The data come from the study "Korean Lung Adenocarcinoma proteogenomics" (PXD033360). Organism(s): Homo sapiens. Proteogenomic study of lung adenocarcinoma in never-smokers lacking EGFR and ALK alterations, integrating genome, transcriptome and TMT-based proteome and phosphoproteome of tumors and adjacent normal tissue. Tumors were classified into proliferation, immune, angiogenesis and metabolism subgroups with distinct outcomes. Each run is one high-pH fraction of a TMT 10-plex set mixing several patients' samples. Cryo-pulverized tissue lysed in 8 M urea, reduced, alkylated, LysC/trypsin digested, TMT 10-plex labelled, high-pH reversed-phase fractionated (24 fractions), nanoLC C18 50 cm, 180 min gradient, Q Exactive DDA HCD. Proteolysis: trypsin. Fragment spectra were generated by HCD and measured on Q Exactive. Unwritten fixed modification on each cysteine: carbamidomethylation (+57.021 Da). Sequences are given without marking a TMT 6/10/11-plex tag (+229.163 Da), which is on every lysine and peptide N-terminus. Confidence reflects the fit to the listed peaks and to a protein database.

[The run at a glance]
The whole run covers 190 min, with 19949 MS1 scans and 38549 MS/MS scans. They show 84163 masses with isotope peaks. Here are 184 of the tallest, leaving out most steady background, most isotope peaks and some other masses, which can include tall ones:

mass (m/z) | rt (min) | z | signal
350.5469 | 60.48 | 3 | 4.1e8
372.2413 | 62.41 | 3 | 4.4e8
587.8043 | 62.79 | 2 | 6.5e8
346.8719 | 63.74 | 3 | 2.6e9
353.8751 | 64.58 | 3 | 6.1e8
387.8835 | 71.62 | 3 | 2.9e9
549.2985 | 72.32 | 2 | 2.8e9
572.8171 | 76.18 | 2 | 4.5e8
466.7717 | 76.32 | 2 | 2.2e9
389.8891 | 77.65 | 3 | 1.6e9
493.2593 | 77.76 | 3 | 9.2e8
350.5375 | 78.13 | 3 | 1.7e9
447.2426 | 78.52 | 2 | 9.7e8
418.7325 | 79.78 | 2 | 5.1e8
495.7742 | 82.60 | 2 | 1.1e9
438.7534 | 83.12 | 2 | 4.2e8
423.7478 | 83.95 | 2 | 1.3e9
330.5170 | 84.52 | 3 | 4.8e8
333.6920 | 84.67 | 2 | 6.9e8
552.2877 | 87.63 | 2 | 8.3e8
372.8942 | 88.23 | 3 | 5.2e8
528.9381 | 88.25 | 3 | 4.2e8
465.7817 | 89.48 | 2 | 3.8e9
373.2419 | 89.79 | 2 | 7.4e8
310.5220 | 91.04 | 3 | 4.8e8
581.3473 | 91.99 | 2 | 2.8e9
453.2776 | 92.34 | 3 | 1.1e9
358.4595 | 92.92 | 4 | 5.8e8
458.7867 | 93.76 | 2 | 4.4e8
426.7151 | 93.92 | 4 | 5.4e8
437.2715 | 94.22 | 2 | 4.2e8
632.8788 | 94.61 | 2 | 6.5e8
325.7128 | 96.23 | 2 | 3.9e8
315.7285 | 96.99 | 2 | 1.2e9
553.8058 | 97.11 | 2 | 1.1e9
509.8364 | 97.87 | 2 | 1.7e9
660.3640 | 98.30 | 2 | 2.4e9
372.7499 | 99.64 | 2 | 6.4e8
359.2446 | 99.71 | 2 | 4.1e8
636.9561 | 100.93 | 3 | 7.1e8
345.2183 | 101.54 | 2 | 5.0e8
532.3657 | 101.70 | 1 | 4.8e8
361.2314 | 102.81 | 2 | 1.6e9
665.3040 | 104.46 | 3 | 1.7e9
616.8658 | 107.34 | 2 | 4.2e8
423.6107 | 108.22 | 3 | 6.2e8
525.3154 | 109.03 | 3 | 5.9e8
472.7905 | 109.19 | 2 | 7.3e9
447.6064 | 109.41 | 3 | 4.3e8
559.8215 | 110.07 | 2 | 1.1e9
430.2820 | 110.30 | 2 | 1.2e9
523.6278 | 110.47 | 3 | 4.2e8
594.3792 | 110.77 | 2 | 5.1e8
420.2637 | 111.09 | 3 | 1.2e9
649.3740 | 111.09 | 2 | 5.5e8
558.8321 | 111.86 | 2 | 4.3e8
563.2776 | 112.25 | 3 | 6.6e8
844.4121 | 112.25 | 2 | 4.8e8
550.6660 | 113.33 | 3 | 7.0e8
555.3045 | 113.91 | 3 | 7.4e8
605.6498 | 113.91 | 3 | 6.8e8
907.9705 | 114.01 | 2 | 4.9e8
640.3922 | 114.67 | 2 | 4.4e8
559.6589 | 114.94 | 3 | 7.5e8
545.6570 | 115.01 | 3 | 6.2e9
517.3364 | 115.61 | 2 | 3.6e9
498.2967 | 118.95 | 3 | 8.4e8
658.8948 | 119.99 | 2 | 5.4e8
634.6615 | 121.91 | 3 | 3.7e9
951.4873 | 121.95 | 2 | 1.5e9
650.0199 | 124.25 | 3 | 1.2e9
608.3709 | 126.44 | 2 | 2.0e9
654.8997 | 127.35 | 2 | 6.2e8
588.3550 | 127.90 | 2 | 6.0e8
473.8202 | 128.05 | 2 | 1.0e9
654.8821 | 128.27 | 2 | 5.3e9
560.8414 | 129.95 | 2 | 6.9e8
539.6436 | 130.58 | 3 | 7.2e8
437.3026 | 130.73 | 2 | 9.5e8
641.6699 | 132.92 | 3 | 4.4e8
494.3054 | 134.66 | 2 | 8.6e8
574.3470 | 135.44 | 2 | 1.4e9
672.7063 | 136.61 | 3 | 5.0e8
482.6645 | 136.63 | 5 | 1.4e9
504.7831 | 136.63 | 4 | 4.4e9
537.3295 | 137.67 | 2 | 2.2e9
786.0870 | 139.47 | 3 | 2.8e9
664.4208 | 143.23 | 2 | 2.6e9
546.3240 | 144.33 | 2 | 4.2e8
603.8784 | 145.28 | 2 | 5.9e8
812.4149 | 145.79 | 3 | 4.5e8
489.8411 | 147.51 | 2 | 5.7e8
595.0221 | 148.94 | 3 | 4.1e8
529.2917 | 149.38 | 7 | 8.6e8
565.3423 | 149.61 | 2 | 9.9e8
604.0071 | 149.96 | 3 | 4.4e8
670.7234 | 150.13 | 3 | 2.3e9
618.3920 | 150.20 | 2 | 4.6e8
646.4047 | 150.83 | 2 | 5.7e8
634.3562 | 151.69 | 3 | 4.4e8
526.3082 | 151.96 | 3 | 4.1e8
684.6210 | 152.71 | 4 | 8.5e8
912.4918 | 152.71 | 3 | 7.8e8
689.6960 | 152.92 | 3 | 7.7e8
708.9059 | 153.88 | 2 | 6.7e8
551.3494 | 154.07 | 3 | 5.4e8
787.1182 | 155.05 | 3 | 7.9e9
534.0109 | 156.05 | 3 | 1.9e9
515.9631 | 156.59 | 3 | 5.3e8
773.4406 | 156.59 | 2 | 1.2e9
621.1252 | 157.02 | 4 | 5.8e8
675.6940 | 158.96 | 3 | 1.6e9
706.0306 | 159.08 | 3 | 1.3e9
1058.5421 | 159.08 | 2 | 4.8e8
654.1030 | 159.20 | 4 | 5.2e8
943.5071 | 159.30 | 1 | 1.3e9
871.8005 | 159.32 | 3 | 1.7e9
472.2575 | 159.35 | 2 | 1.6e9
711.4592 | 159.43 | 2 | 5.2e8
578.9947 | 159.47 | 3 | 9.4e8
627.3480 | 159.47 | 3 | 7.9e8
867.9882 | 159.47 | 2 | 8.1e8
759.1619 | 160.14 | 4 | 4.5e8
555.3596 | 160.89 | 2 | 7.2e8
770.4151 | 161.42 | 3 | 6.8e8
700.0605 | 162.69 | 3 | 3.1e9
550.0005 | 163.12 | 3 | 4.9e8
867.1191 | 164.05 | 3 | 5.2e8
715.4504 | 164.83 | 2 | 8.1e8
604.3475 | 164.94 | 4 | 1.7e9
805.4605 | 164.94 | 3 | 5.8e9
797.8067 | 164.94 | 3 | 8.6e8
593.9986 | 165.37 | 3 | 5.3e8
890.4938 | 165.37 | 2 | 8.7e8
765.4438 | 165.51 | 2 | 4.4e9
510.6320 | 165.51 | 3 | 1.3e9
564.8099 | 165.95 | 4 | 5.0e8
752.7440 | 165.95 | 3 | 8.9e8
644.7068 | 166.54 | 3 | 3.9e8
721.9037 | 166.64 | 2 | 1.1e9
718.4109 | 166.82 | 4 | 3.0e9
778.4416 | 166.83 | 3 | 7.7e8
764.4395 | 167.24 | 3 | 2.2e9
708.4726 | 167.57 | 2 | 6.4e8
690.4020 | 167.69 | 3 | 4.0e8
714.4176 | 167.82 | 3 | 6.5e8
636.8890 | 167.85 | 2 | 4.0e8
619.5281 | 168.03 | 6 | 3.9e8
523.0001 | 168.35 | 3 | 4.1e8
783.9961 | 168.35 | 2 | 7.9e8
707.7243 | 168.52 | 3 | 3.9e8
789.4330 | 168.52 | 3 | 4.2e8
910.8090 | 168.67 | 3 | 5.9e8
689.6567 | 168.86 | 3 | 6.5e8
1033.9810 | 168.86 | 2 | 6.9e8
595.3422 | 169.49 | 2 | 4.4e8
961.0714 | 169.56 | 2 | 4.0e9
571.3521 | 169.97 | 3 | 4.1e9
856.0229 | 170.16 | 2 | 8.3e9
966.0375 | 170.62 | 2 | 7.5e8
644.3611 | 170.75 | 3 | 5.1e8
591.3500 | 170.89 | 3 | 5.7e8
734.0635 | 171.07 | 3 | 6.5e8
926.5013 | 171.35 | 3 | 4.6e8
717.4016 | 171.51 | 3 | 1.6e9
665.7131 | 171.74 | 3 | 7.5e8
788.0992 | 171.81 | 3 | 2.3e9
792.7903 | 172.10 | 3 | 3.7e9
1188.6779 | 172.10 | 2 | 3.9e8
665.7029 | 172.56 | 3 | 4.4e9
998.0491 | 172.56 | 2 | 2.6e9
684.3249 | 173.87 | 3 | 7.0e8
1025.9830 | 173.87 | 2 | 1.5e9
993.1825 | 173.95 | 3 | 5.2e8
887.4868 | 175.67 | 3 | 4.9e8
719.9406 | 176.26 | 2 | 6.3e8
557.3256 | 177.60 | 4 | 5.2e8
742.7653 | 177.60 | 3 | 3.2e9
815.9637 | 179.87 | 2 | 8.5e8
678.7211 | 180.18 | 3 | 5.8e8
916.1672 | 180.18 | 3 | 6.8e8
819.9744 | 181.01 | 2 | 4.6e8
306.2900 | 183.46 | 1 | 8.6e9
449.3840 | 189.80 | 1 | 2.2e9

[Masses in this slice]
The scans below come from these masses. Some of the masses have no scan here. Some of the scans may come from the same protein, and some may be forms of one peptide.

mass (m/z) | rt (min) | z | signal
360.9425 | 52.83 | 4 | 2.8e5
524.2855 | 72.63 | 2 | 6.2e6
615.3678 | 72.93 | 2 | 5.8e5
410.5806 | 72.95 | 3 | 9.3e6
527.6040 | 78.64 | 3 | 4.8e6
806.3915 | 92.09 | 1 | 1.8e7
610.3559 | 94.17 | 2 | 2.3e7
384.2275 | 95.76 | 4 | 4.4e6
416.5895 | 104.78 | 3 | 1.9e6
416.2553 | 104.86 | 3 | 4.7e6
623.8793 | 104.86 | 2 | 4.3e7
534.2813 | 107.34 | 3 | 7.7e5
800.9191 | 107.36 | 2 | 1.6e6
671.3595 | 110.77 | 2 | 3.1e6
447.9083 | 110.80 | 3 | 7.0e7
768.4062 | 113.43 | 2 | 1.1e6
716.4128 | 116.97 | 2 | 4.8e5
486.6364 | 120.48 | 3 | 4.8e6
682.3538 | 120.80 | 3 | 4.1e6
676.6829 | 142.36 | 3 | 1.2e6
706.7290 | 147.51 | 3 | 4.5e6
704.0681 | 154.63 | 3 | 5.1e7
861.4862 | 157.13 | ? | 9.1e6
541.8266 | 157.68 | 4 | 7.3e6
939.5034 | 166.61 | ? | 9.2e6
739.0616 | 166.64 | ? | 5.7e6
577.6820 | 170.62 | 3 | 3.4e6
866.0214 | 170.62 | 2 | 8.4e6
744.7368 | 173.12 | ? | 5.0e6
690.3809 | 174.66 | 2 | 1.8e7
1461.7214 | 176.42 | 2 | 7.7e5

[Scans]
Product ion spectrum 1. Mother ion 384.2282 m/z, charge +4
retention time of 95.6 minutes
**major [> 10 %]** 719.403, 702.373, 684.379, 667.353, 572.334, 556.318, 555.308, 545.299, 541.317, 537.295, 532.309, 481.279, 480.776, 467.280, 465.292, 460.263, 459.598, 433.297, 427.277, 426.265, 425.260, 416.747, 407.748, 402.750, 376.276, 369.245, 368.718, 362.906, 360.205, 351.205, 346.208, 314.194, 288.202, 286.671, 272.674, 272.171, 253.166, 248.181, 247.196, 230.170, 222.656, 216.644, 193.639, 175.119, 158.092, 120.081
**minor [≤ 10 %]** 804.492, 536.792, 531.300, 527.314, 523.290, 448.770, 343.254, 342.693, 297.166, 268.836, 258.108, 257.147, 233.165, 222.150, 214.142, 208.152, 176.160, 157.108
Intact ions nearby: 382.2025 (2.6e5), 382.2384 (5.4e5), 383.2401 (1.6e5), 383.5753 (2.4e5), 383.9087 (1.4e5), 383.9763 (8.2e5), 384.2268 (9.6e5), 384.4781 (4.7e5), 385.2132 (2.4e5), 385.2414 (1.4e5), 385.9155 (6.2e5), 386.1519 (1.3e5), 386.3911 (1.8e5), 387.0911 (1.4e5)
Ranked matches:
- RGEFIQEIRR as its M+1 isotope (confident)
Source protein: 2'-5'-oligoadenylate synthase 1 (OAS1, P00973)
Ions assigned:
  175.119 y1
  222.656 y3²⁺
  351.205 y5²⁺
  407.748 y6²⁺
  272.171 y6³⁺
  481.279 y7²⁺
  193.639 b1²⁺
  222.150 b2²⁺
  572.334 b3
  286.671 b3²⁺
  719.403 b4
  360.205 b4²⁺
  416.747 b5²⁺
  480.776 b6²⁺
  545.299 b7²⁺
  157.108 y1-H2O
  158.092 y1-NH3
  314.194 y2-NH3
  427.277 y3-NH3
  214.142 y3-NH3²⁺
  556.318 y4-NH3
  684.379 y5-NH3
  342.693 y5-NH3²⁺
  537.295 y8-NH3²⁺
  426.265 b2-NH3
  555.308 b3-NH3
  702.373 b4-NH3
  258.108 QE internal
  120.081 F immonium
  230.170 whole tag

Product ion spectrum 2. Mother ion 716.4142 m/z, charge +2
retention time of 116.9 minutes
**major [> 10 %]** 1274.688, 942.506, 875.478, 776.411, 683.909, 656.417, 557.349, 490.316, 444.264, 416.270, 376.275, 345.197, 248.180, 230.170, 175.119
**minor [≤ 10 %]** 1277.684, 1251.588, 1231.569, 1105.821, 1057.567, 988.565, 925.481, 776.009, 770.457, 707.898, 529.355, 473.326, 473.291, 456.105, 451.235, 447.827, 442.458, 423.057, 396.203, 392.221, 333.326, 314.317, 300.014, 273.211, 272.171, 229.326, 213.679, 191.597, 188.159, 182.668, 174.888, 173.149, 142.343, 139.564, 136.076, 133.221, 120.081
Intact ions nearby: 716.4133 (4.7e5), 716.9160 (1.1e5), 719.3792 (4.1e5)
Ranked matches:
- DVLVNGDNK (confident)
Source protein: Serine/threonine-protein kinase MRCK alpha (CDC42BPA, Q5VT25)
Ions assigned:
  376.275 y1
  490.316 y2
  776.411 y5
  875.478 y6
  988.565 y7
  345.197 b1
  444.264 b2
  557.349 b3
  656.417 b4
  770.457 b5
  942.506 b7
  473.291 y2-NH3
  925.481 b7-NH3
  416.270 a2
  529.355 a3
  707.898 precursor-NH3²⁺
  230.170 whole tag

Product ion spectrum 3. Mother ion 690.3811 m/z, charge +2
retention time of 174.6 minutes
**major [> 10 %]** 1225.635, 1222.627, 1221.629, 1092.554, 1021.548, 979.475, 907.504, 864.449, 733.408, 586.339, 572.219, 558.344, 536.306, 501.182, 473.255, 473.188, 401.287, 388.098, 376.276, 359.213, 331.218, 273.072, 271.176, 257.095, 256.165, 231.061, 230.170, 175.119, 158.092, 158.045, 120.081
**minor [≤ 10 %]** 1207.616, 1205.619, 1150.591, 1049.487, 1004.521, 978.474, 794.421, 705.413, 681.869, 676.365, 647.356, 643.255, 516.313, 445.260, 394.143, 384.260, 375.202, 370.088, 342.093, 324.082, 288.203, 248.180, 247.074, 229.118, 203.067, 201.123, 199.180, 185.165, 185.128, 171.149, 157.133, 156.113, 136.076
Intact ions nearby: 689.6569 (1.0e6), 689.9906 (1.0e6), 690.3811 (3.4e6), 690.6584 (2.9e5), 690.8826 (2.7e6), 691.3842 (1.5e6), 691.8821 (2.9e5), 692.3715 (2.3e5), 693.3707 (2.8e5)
Ranked matches:
- ENLFMDLLR (confident)
Source protein: Nuclear pore complex protein Nup205 (NUP205, Q92621)
Ions assigned:
  175.119 y1
  288.203 y2
  401.287 y3
  516.313 y4
  647.356 y5
  794.421 y6
  907.504 y7
  1021.548 y8
  359.213 b1
  473.255 b2
  586.339 b3
  733.408 b4
  864.449 b5
  979.475 b6
  1092.554 b7
  158.092 y1-NH3
  271.176 y2-NH3
  384.260 y3-NH3
  1004.521 y8-NH3
  331.218 a1
  445.260 a2
  558.344 a3
  705.413 a4
  681.869 precursor-NH3²⁺
  201.123 DL-CO internal
  229.118 DL internal
  247.074 MD internal
  375.202 NLF internal
  394.143 FMD internal
  120.081 F immonium
  230.170 whole tag

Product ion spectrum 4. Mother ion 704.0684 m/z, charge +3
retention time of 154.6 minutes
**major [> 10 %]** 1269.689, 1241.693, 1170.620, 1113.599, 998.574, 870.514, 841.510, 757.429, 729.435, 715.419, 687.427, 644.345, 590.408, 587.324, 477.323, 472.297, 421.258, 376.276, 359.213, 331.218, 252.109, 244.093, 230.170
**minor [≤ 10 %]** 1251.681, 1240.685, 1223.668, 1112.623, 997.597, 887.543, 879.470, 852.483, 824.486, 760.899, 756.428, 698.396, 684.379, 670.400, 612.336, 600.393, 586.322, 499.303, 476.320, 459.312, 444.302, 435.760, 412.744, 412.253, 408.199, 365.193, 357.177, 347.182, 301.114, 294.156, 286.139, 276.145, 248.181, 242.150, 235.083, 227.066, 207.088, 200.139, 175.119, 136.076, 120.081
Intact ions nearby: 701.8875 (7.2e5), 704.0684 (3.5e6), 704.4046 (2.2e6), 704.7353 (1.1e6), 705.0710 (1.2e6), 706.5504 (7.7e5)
Ranked matches:
- ELDGIIQDGVHNITK (confident)
Source protein: ATP-dependent RNA helicase SUPV3L1, mitochondrial (SUPV3L1, Q8IYB8)
Ions assigned:
  376.276 y1
  477.323 y2
  590.408 y3
  841.510 y5
  421.258 y5²⁺
  997.597 y7
  499.303 y7²⁺
  1112.623 y8
  1240.685 y9
  359.213 b1
  472.297 b2
  587.324 b3
  644.345 b4
  757.429 b5
  870.514 b6
  998.574 b7
  1113.599 b8
  1170.620 b9
  1269.689 b10
  760.899 b12²⁺
  459.312 y2-H2O
  687.427 y4-NH3
  824.486 y5-NH3
  412.253 y5-H2O²⁺
  412.744 y5-NH3²⁺
  1223.668 y9-NH3
  612.336 y9-NH3²⁺
  1251.681 b10-H2O
  331.218 a1
  444.302 a2
  729.435 a5
  1241.693 a10
  698.396 precursor-NH3³⁺
  242.150 IQ internal
  244.093 QD internal
  252.109 HN internal
  286.139 LDG internal
  294.156 GVH internal
  301.114 QDG internal
  357.177 IQD internal
  365.193 HNI internal
  408.199 GVHN internal
  230.170 whole tag

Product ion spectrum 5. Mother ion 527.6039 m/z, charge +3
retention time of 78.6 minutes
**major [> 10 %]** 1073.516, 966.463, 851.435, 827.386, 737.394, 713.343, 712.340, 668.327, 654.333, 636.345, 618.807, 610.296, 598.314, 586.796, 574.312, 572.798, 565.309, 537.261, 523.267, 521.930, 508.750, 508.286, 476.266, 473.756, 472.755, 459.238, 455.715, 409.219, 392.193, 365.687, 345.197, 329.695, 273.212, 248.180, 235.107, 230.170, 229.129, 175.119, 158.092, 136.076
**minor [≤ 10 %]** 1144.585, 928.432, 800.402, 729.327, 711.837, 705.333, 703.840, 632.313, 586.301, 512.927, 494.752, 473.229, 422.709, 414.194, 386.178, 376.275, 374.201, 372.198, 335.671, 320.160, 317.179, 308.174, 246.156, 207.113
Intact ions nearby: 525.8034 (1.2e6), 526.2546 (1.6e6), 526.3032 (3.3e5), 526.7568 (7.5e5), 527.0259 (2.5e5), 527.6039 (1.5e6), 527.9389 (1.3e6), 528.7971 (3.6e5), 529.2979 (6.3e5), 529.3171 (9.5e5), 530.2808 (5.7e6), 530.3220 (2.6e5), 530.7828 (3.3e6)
Ranked matches:
- DNRDNTAGVYAR (confident)
Source protein: Cadherin-11 (CDH11, P55287)
Ions assigned:
  175.119 y1
  246.156 y2
  409.219 y3
  508.286 y4
  565.309 y5
  636.345 y6
  737.394 y7
  851.435 y8
  966.463 y9
  618.807 y11²⁺
  345.197 b1
  459.238 b2
  308.174 b3²⁺
  365.687 b4²⁺
  422.709 b5²⁺
  473.229 b6²⁺
  508.750 b7²⁺
  1073.516 b8
  537.261 b8²⁺
  586.796 b9²⁺
  668.327 b10²⁺
  703.840 b11²⁺
  158.092 y1-NH3
  229.129 y2-NH3
  392.193 y3-NH3
  610.296 y11-NH3²⁺
  598.314 b3-NH3
  713.343 b4-NH3
  827.386 b5-NH3
  414.194 b5-NH3²⁺
  928.432 b6-NH3
  521.930 precursor-NH3³⁺
  207.113 YA-CO internal
  235.107 YA internal
  320.160 GVY internal
  386.178 NRD internal
  136.076 Y immonium
  230.170 whole tag

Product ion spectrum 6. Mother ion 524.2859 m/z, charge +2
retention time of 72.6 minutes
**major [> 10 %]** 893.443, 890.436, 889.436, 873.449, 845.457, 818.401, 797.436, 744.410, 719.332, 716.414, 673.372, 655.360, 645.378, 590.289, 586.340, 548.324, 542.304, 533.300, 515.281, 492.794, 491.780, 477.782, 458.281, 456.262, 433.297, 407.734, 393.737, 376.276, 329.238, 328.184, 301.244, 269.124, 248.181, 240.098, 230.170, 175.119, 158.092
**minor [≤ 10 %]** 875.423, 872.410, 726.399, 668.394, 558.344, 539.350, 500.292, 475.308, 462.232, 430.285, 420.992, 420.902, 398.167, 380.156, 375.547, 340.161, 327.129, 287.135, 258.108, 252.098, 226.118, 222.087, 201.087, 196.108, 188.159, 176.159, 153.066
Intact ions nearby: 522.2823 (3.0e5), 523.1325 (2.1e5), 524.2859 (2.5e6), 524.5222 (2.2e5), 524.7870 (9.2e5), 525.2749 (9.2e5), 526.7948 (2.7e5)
Ranked matches:
- VEQSAER (confident)
Source protein: AP-2 complex subunit beta (AP2B1, P63010) (or a close relative)
Ions assigned:
  175.119 y1
  462.232 y4
  590.289 y5
  719.332 y6
  329.238 b1
  458.281 b2
  586.340 b3
  673.372 b4
  744.410 b5
  873.449 b6
  158.092 y1-NH3
  287.135 y2-NH3
  655.360 b4-H2O
  726.399 b5-H2O
  301.244 a1
  430.285 a2
  558.344 a3
  645.378 a4
  716.414 a5
  845.457 a6
  515.281 precursor-H2O²⁺
  230.170 whole tag

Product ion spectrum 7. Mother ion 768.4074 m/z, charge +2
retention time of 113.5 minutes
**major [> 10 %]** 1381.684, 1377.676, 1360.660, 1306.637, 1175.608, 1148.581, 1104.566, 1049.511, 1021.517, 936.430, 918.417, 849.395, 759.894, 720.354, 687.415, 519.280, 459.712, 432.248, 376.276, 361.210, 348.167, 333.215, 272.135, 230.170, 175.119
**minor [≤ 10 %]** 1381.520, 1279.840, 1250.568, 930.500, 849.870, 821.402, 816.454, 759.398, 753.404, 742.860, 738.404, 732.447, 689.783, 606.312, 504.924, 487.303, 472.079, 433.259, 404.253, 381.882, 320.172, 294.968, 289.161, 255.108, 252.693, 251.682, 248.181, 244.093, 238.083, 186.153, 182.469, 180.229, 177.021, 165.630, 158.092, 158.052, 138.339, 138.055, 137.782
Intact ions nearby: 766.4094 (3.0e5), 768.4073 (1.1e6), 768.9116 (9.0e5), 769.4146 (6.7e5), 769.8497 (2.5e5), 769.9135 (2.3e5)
Ranked matches:
- MASSNESLVVNR (confident)
Source protein: Lamina-associated polypeptide 2, isoforms beta/gamma (TMPO, P42167)
Ions assigned:
  175.119 y1
  289.161 y2
  487.303 y4
  687.415 y6
  816.454 y7
  930.500 y8
  1104.566 y10
  1175.608 y11
  361.210 b1
  432.248 b2
  519.280 b3
  606.312 b4
  720.354 b5
  849.395 b6
  936.430 b7
  1049.511 b8
  1148.581 b9
  158.092 y1-NH3
  272.135 y2-NH3
  918.417 b7-H2O
  333.215 a1
  404.253 a2
  821.402 a6
  1021.517 a8
  759.398 precursor-H2O²⁺
  759.894 precursor-NH3²⁺
  244.093 NE internal
  230.170 whole tag

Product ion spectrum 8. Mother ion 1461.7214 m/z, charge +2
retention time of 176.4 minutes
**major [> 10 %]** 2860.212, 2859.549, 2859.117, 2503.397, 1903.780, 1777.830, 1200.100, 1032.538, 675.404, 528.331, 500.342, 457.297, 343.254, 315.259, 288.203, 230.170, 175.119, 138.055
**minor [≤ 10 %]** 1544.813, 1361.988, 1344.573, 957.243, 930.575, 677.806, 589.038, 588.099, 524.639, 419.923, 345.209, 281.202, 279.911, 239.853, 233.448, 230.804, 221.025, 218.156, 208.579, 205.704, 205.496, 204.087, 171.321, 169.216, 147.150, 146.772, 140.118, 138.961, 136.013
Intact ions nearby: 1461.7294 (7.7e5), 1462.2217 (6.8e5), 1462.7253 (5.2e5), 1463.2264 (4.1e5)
Ranked matches: not identified

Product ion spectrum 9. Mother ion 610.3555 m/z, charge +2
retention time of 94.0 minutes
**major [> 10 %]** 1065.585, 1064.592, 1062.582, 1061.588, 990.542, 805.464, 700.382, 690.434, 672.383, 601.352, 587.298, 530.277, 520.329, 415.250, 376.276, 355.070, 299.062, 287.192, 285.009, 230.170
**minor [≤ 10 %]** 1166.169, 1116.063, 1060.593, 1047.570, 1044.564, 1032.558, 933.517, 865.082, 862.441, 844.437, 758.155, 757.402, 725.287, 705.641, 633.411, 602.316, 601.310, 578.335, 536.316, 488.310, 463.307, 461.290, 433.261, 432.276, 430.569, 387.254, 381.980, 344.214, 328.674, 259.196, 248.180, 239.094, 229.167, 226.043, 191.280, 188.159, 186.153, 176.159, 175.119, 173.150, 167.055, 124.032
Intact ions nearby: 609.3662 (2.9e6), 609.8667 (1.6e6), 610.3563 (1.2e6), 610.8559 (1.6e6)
Ranked matches:
- GQDGIGSK (confident)
Source protein: Poly [ADP-ribose] polymerase 1 (PARP1, P09874)
Ions assigned:
  376.276 y1
  463.307 y2
  520.329 y3
  633.411 y4
  690.434 y5
  805.464 y6
  933.517 y7
  287.192 b1
  415.250 b2
  530.277 b3
  587.298 b4
  700.382 b5
  757.402 b6
  844.437 b7
  259.196 a1
  387.254 a2
  672.383 a5
  601.352 precursor-H2O²⁺
  230.170 whole tag

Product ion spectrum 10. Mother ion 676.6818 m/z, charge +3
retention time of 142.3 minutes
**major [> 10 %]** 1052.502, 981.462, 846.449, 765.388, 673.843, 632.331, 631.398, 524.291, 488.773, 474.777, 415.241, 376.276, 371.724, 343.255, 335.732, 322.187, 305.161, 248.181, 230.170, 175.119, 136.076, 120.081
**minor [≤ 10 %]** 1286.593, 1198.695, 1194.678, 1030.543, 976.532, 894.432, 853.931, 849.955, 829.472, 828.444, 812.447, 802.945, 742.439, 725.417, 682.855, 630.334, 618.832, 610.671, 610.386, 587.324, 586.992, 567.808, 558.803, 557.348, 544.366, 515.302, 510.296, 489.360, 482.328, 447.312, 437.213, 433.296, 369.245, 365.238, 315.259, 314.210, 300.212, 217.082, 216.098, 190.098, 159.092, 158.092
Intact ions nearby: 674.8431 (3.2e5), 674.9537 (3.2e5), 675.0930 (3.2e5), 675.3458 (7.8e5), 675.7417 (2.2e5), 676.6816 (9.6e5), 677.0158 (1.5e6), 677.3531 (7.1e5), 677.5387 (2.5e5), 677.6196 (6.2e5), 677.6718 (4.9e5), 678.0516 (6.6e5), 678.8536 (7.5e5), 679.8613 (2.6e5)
Ranked matches:
- RLQDSFASETNLDFR (confident)
Source protein: Nuclear pore complex protein Nup205 (NUP205, Q92621)
Ions assigned:
  175.119 y1
  322.187 y2
  437.213 y3
  765.388 y6
  894.432 y7
  981.462 y8
  1052.502 y9
  1286.593 y11
  314.210 b3²⁺
  742.439 b4
  371.724 b4²⁺
  829.472 b5
  415.241 b5²⁺
  976.532 b6
  488.773 b6²⁺
  524.291 b7²⁺
  567.808 b8²⁺
  632.331 b9²⁺
  682.855 b10²⁺
  853.931 b13²⁺
  158.092 y1-NH3
  305.161 y2-NH3
  482.328 b2-NH3
  610.386 b3-NH3
  725.417 b4-NH3
  812.447 b5-NH3
  1030.543 b7-NH3
  558.803 b8-H2O²⁺
  673.843 b10-H2O²⁺
  216.098 TN internal
  217.082 SE internal
  120.081 F immonium
  230.170 whole tag

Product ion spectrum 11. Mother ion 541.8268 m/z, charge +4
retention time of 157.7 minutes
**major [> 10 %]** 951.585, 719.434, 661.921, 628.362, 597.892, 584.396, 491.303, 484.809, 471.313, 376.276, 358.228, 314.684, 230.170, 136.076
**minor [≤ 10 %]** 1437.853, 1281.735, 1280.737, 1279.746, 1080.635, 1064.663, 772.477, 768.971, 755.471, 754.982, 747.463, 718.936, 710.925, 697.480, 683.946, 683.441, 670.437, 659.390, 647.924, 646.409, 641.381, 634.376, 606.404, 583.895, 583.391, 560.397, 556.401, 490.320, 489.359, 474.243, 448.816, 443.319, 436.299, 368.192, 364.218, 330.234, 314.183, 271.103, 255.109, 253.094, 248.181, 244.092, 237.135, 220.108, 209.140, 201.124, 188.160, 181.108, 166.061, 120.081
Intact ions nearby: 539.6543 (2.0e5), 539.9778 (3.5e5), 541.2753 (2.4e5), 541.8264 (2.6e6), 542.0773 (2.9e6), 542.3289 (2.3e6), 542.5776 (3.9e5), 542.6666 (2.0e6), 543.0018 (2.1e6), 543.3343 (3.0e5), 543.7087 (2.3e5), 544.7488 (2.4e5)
Ranked matches:
- QLIIRDILQDVHDK (confident)
Source protein: Nuclear pore complex protein Nup205 (NUP205, Q92621)
Ions assigned:
  376.276 y1
  491.303 y2
  628.362 y3
  314.684 y3²⁺
  364.218 y4²⁺
  358.228 b1
  471.313 b2
  584.396 b3
  697.480 b4
  484.809 b6²⁺
  597.892 b8²⁺
  661.921 b9²⁺
  1437.853 b10
  719.434 b10²⁺
  768.971 b11²⁺
  951.585 b6-NH3
  1064.663 b7-NH3
  710.925 b10-NH3²⁺
  330.234 a1
  443.319 a2
  556.401 a3
  209.140 VH-CO internal
  237.135 VH internal
  244.092 QD internal
  253.094 HD internal
  230.170 whole tag

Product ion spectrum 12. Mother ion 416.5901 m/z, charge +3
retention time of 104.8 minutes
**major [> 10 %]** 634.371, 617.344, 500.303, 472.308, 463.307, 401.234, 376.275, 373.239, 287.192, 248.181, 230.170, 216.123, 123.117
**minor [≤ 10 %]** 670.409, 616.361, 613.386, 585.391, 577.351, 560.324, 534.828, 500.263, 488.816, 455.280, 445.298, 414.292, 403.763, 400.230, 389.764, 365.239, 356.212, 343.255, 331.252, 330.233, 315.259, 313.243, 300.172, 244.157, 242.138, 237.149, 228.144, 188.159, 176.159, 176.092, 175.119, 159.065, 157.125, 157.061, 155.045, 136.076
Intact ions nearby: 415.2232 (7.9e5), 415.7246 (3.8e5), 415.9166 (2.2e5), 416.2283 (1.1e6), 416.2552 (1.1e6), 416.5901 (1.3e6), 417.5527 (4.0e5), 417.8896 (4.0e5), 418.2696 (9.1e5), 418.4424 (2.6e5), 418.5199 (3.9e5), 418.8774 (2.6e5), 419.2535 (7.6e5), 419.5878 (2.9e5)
Ranked matches:
- GNVLGNSK as its M+1 isotope (confident)
Source protein: Golgi membrane protein 1 (GOLM1, Q8NBJ4)
Ions assigned:
  376.275 y1
  463.307 y2
  577.351 y3
  634.371 y4
  287.192 b1
  401.234 b2
  500.303 b3
  613.386 b4
  670.409 b5
  445.298 y2-H2O
  560.324 y3-NH3
  616.361 y4-H2O
  617.344 y4-NH3
  373.239 a2
  472.308 a3
  585.391 a4
  230.170 whole tag

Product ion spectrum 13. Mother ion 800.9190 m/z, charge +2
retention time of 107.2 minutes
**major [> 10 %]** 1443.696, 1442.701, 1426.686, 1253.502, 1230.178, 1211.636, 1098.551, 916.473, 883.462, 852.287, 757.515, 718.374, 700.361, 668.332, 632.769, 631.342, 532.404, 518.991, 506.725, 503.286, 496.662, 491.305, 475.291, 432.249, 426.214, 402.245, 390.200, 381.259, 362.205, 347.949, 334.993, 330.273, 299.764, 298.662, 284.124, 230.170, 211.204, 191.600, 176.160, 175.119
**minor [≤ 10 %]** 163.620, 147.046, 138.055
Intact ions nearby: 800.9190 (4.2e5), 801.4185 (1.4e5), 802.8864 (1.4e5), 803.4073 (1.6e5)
Ranked matches:
- CLGASPTPGEVQR (confident)
Source protein: Calmodulin-like protein 4 (CALML4, Q96GE6)
Ions assigned:
  175.119 y1
  402.245 y3
  883.462 y8
  1098.551 y11
  1211.636 y12
  390.200 b1
  503.286 b2
  631.342 b4
  718.374 b5
  916.473 b7
  668.332 y6-NH3
  700.361 b5-H2O
  362.205 a1
  475.291 a2
  284.124 PGE internal
  230.170 whole tag

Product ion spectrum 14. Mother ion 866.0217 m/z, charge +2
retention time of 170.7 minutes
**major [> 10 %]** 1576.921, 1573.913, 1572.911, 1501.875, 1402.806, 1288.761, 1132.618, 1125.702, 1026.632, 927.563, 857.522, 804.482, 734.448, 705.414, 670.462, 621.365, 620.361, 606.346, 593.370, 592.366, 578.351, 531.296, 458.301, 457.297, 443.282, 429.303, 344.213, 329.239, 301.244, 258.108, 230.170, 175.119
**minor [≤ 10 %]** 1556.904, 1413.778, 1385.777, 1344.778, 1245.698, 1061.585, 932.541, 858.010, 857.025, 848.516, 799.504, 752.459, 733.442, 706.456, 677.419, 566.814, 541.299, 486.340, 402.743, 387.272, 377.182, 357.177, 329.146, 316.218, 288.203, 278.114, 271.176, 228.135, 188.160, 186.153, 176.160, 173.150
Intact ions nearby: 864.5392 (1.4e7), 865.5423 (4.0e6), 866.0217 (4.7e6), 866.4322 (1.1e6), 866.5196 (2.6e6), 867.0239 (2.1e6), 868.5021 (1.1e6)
Ranked matches:
- VNYVVQEAIVVIR (confident)
Source protein: AP-2 complex subunit beta (AP2B1, P63010)
Ions assigned:
  175.119 y1
  288.203 y2
  387.272 y3
  486.340 y4
  670.462 y6
  799.504 y7
  927.563 y8
  1026.632 y9
  1125.702 y10
  1288.761 y11
  1402.806 y12
  329.239 b1
  443.282 b2
  606.346 b3
  705.414 b4
  804.482 b5
  932.541 b6
  1061.585 b7
  1132.618 b8
  1245.698 b9
  1344.778 b10
  271.176 y2-NH3
  1385.777 y12-NH3
  301.244 a1
  578.351 a3
  677.419 a4
  857.025 precursor-H2O²⁺
  228.135 VQ internal
  258.108 QE internal
  278.114 NY internal
  329.146 QEA internal
  357.177 VQE internal
  377.182 NYV internal
  230.170 whole tag
  857.522 precursor-H2O²⁺+i

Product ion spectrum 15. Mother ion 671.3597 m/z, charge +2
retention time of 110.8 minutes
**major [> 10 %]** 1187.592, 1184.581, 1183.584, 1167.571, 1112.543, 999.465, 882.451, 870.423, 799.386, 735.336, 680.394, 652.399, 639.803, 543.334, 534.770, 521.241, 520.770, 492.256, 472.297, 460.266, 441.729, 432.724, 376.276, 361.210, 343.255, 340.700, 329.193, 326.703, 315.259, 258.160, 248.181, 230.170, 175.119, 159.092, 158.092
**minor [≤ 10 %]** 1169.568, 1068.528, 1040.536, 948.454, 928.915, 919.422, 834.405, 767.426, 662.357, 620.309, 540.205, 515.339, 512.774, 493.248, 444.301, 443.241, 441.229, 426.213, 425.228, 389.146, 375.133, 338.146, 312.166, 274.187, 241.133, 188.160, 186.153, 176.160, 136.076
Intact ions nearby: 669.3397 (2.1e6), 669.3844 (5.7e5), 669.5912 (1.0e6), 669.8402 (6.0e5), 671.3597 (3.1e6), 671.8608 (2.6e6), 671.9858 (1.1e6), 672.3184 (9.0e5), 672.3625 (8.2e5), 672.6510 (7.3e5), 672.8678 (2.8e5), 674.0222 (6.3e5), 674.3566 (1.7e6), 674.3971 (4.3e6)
Ranked matches:
- LEAHSDWVR (confident)
Source protein: Protein SEC13 homolog (SEC13, P55735)
Ions assigned:
  175.119 y1
  274.187 y2
  460.266 y3
  799.386 y6
  870.423 y7
  999.465 y8
  343.255 b1
  472.297 b2
  543.334 b3
  680.394 b4
  340.700 b4²⁺
  767.426 b5
  882.451 b6
  441.729 b6²⁺
  1068.528 b7
  534.770 b7²⁺
  158.092 y1-NH3
  443.241 y3-NH3
  432.724 b6-H2O²⁺
  315.259 a1
  444.301 a2
  515.339 a3
  652.399 a4
  1040.536 a7
  662.357 precursor-H2O²⁺
  338.146 EAH internal
  389.146 SDW internal
  159.092 W immonium
  230.170 whole tag
Apparently also in the isolation window: MCVDVNECQRYPGR, charge 3, m/z 671.65; its peaks: y3 329.193, y4 492.256, b2 521.241, b3 620.309, b4 735.336, b5 834.405, b6 948.454

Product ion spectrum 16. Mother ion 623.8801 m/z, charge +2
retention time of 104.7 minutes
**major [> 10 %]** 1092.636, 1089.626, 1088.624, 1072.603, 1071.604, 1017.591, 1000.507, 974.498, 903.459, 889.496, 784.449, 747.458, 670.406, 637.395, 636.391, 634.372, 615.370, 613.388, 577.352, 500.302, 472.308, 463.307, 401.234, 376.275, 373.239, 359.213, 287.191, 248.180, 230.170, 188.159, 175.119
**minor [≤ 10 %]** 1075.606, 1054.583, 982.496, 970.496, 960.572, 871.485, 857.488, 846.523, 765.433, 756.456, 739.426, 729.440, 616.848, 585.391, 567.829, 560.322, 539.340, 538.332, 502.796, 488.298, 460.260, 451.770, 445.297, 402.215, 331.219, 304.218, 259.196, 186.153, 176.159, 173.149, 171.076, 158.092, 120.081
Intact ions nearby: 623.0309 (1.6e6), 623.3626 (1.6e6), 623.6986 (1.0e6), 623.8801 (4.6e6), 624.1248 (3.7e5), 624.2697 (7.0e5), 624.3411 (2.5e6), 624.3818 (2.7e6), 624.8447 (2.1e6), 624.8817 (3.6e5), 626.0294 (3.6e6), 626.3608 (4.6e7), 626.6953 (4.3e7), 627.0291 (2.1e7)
Ranked matches:
- GNVLGNSK (confident)
Source protein: Golgi membrane protein 1 (GOLM1, Q8NBJ4)
Ions assigned:
  376.275 y1
  463.307 y2
  577.352 y3
  634.372 y4
  747.458 y5
  846.523 y6
  960.572 y7
  287.191 b1
  401.234 b2
  500.302 b3
  613.388 b4
  670.406 b5
  784.449 b6
  871.485 b7
  445.297 y2-H2O
  560.322 y3-NH3
  729.440 y5-H2O
  259.196 a1
  373.239 a2
  472.308 a3
  585.391 a4
  756.456 a6
  615.370 precursor-NH3²⁺
  230.170 whole tag

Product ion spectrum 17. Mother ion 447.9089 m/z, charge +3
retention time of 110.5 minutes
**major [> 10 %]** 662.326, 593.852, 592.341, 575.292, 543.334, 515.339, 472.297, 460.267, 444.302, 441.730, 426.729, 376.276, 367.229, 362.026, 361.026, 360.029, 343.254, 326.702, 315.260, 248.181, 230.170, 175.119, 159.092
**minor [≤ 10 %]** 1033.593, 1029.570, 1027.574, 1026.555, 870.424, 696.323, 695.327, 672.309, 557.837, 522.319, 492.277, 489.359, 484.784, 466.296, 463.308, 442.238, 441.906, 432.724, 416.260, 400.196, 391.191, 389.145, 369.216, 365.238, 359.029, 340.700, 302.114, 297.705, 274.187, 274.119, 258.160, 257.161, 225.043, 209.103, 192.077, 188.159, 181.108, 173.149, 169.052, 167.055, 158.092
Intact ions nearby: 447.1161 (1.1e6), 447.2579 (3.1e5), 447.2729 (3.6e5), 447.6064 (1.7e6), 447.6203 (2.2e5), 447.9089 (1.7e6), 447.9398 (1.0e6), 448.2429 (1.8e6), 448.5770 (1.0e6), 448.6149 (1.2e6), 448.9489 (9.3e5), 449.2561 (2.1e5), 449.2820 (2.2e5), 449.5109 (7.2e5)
The same neutral mass as scan 15, at another charge and at about the same time. Shared peaks include that scan's b2, b3, b4²⁺, b6²⁺, y1, y2, y3 and y7.
Ranked matches:
- LEAHSDWVR (confident)
Source protein: Protein SEC13 homolog (SEC13, P55735)
Ions assigned:
  175.119 y1
  274.187 y2
  460.267 y3
  575.292 y4
  662.326 y5
  400.196 y6²⁺
  870.424 y7
  343.254 b1
  472.297 b2
  543.334 b3
  340.700 b4²⁺
  441.730 b6²⁺
  158.092 y1-NH3
  257.161 y2-NH3
  391.191 y6-H2O²⁺
  432.724 b6-H2O²⁺
  315.260 a1
  444.302 a2
  515.339 a3
  441.906 precursor-H2O³⁺
  181.108 AH-CO internal
  209.103 AH internal
  274.119 DW-CO internal
  302.114 DW internal
  389.145 SDW internal
  159.092 W immonium
  230.170 whole tag

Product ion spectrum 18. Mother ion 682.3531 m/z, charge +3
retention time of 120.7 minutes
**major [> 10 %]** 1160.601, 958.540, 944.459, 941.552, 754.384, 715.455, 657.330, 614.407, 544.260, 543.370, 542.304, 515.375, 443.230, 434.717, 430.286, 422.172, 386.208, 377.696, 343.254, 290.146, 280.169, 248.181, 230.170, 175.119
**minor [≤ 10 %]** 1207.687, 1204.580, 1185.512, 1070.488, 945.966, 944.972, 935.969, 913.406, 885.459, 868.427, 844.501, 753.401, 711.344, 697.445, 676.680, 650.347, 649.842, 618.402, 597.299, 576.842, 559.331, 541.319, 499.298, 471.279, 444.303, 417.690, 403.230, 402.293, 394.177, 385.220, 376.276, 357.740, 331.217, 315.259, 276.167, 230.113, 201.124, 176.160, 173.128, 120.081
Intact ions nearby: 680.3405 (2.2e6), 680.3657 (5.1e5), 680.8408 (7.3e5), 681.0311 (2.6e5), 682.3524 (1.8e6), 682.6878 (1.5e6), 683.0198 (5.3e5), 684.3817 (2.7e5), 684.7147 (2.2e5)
Ranked matches:
- LSLATQDSDNPDLRDR (confident)
Source protein: AP-2 complex subunit beta (AP2B1, P63010) (or a close relative)
Ions assigned:
  175.119 y1
  290.146 y2
  559.331 y4
  280.169 y4²⁺
  386.208 y6²⁺
  885.459 y7
  443.230 y7²⁺
  544.260 y9²⁺
  343.254 b1
  430.286 b2
  543.370 b3
  614.407 b4
  715.455 b5
  958.540 b7
  1160.601 b9
  935.969 b15²⁺
  541.319 y4-H2O
  542.304 y4-NH3
  657.330 y5-NH3
  753.401 y6-H2O
  754.384 y6-NH3
  377.696 y6-NH3²⁺
  868.427 y7-NH3
  434.717 y7-NH3²⁺
  1070.488 y9-NH3
  1185.512 y10-NH3
  697.445 b5-H2O
  315.259 a1
  402.293 a2
  515.375 a3
  676.680 precursor-NH3³⁺
  173.128 SL-CO internal
  201.124 SL internal
  230.113 TQ internal
  385.220 DLR internal
  597.299 PDLRD internal
  230.170 whole tag

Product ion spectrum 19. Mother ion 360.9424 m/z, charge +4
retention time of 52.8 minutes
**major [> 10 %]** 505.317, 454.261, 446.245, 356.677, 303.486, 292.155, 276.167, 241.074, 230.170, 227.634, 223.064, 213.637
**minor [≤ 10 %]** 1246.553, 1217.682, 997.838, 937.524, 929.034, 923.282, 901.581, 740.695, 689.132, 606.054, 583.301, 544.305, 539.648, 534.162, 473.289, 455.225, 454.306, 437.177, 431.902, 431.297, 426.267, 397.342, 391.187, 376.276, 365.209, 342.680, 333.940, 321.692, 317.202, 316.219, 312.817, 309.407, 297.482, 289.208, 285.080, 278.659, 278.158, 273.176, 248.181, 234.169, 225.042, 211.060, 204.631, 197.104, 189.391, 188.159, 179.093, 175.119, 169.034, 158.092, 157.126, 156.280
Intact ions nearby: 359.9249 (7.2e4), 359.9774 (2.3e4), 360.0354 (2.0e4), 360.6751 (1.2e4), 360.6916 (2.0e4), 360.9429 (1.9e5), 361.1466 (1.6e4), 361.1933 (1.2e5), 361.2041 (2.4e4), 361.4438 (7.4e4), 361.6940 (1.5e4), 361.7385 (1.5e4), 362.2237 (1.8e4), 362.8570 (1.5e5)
Ranked matches:
- SHEESHKE (confident)
Source protein: Protein S100-A8 (S100A8, P05109)
Ions assigned:
  505.317 y2
  321.692 y3²⁺
  365.209 y4²⁺
  317.202 b1
  454.261 b2
  227.634 b2²⁺
  583.301 b3
  292.155 b3²⁺
  356.677 b4²⁺
  312.817 b6³⁺
  431.902 b7³⁺
  391.187 b5-H2O²⁺
  289.208 a1
  426.267 a2
  230.170 whole tag

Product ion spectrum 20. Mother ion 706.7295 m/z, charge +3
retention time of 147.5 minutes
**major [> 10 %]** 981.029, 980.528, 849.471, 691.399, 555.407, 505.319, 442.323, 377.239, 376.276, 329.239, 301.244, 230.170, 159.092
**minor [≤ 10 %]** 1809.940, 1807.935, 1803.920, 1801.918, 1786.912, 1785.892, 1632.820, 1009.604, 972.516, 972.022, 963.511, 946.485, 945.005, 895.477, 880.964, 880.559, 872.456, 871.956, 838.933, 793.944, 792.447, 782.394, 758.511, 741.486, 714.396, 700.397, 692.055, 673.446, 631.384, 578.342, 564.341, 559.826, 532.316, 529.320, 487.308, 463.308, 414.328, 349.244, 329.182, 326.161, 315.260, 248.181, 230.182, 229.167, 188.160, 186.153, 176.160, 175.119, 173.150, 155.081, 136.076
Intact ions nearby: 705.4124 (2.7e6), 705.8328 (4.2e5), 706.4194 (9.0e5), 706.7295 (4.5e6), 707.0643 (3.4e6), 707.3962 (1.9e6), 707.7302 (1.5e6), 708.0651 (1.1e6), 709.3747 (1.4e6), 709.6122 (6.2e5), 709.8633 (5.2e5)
Ranked matches:
- VIIWREENGTWEK (confident)
Source protein: Protein SEC13 homolog (SEC13, P55735)
Ions assigned:
  376.276 y1
  505.319 y2
  691.399 y3
  792.447 y4
  849.471 y5
  963.511 y6
  782.394 y10²⁺
  838.933 y11²⁺
  895.477 y12²⁺
  329.239 b1
  442.323 b2
  555.407 b3
  741.486 b4
  578.342 b7²⁺
  714.396 b10²⁺
  871.956 b12²⁺
  487.308 y2-H2O
  946.485 y6-NH3
  880.559 b5-NH3
  1009.604 b6-NH3
  301.244 a1
  414.328 a2
  159.092 W immonium
  230.170 whole tag
  872.456 b12²⁺+i

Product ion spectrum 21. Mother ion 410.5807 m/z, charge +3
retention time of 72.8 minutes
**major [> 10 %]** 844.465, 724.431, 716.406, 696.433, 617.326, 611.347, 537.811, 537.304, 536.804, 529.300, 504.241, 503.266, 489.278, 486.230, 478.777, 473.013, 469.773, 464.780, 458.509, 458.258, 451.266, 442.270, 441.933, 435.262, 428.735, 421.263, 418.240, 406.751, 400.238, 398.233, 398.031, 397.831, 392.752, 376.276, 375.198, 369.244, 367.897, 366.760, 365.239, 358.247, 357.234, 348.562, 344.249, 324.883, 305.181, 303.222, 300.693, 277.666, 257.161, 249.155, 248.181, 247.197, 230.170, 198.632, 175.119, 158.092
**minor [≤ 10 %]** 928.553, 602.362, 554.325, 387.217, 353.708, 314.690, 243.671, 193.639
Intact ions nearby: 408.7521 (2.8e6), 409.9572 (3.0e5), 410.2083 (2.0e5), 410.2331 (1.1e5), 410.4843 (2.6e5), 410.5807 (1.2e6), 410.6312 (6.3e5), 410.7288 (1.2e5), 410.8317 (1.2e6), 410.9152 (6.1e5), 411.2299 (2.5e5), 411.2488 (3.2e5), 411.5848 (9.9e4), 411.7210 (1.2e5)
Ranked matches:
- RQGGLAGSVR (confident)
Source protein: Caveolae-associated protein 3 (CAVIN3, Q969G5)
Ions assigned:
  175.119 y1
  418.240 y4
  489.278 y5
  602.362 y6
  716.406 y8
  844.465 y9
  193.639 b1²⁺
  314.690 b4²⁺
  406.751 b6²⁺
  435.262 b7²⁺
  478.777 b8²⁺
  158.092 y1-NH3
  257.161 y2-NH3
  249.155 b2-NH3²⁺
  554.325 b3-NH3
  277.666 b3-NH3²⁺
  611.347 b4-NH3
  724.431 b5-NH3
  398.233 b6-NH3²⁺
  469.773 b8-H2O²⁺
  230.170 whole tag

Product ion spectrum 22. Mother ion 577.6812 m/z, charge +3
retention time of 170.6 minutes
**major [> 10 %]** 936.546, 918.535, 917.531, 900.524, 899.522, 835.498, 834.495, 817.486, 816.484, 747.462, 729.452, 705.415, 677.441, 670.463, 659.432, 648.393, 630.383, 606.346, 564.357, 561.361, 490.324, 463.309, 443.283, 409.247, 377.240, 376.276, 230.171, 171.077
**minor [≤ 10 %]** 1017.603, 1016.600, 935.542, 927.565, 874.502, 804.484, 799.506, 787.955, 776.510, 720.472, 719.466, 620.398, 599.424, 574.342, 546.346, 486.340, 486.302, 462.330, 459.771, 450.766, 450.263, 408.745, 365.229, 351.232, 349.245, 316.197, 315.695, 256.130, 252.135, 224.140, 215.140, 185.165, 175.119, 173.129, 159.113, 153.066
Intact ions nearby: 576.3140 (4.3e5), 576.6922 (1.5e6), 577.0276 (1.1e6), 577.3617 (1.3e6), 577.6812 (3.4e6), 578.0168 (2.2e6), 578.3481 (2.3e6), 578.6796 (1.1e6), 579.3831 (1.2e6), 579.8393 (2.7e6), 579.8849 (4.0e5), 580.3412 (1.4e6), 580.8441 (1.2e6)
Same neutral mass as scan 14, in a different charge state and at about the same time. Shared peaks include scan 14's b3, b4, b5, y1, y4, y6, y7 and y8.
Ranked matches:
- VNYVVQEAIVVIR (fairly confident)
Source protein: AP-2 complex subunit beta (AP2B1, P63010)
Ions assigned:
  175.119 y1
  486.340 y4
  599.424 y5
  670.463 y6
  799.506 y7
  927.565 y8
  443.283 b2
  606.346 b3
  705.415 b4
  804.484 b5
  230.171 whole tag

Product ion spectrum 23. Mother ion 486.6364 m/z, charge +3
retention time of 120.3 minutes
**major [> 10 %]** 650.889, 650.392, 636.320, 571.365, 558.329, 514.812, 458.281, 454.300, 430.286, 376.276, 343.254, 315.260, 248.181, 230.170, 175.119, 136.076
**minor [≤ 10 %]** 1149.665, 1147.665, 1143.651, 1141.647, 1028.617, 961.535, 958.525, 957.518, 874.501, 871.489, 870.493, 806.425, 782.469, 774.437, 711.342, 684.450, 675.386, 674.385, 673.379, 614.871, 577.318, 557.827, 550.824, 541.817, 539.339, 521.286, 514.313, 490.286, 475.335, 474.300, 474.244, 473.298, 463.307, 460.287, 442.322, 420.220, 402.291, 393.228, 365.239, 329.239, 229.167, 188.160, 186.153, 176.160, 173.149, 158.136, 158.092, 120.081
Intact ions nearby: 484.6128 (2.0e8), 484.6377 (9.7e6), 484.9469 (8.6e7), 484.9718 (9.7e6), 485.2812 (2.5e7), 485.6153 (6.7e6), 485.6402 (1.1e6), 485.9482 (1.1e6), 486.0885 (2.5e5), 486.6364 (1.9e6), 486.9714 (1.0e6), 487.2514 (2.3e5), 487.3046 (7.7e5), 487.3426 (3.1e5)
Ranked matches: none found

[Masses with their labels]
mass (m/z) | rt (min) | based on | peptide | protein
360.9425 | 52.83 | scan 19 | SHEESHKE | S100A8
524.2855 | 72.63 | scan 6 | VEQSAER | AP2B1 (or a close relative)
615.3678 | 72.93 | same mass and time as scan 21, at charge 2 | RQGGLAGSVR | CAVIN3
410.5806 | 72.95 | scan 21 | RQGGLAGSVR | CAVIN3
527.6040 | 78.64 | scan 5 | DNRDNTAGVYAR | CDH11
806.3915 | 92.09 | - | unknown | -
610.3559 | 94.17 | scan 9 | GQDGIGSK | PARP1
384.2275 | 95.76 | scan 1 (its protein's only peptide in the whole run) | RGEFIQEIRR as its M+1 isotope | OAS1 (rests on one peptide)
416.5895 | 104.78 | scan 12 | GNVLGNSK as its M+1 isotope | GOLM1
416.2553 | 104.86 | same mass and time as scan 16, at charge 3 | GNVLGNSK | GOLM1
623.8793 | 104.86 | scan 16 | GNVLGNSK | GOLM1
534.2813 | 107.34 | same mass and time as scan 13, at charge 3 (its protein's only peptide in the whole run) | CLGASPTPGEVQR | CALML4 (rests on one peptide)
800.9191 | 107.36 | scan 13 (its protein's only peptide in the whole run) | CLGASPTPGEVQR | CALML4 (rests on one peptide)
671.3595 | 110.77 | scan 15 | LEAHSDWVR | SEC13
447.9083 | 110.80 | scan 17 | LEAHSDWVR | SEC13
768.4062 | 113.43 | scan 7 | MASSNESLVVNR | TMPO
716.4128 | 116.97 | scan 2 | DVLVNGDNK | CDC42BPA
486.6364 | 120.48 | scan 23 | unknown | -
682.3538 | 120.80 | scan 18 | LSLATQDSDNPDLRDR | AP2B1 (or a close relative)
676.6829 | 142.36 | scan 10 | RLQDSFASETNLDFR | NUP205
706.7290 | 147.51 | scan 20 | VIIWREENGTWEK | SEC13
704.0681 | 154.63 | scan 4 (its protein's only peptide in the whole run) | ELDGIIQDGVHNITK | SUPV3L1 (rests on one peptide)
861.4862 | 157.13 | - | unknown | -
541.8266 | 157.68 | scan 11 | QLIIRDILQDVHDK | NUP205
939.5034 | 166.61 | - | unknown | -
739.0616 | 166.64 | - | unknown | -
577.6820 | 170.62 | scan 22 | VNYVVQEAIVVIR | AP2B1
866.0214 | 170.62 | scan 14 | VNYVVQEAIVVIR | AP2B1
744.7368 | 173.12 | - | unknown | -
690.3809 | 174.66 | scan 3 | ENLFMDLLR | NUP205
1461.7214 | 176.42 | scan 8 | unknown | -

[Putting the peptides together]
- Scans 3, 10 and 11: 3 peptides of Nuclear pore complex protein Nup205 (NUP205, Q92621). These scans cover residues 860-868, 1308-1321 and 1935-1949 of its 2012 residues.
- Scans 6, 14, 18 and 22: 3 peptides of AP-2 complex subunit beta (AP2B1, P63010). These scans cover residues 384-390, 403-415 and 507-522 of its 937 residues. 2 of the peptides could also come from a close relative.
- Scans 15, 17 and 20: 2 peptides of Protein SEC13 homolog (SEC13, P55735). These scans cover residues 83-95 and 208-216 of its 322 residues.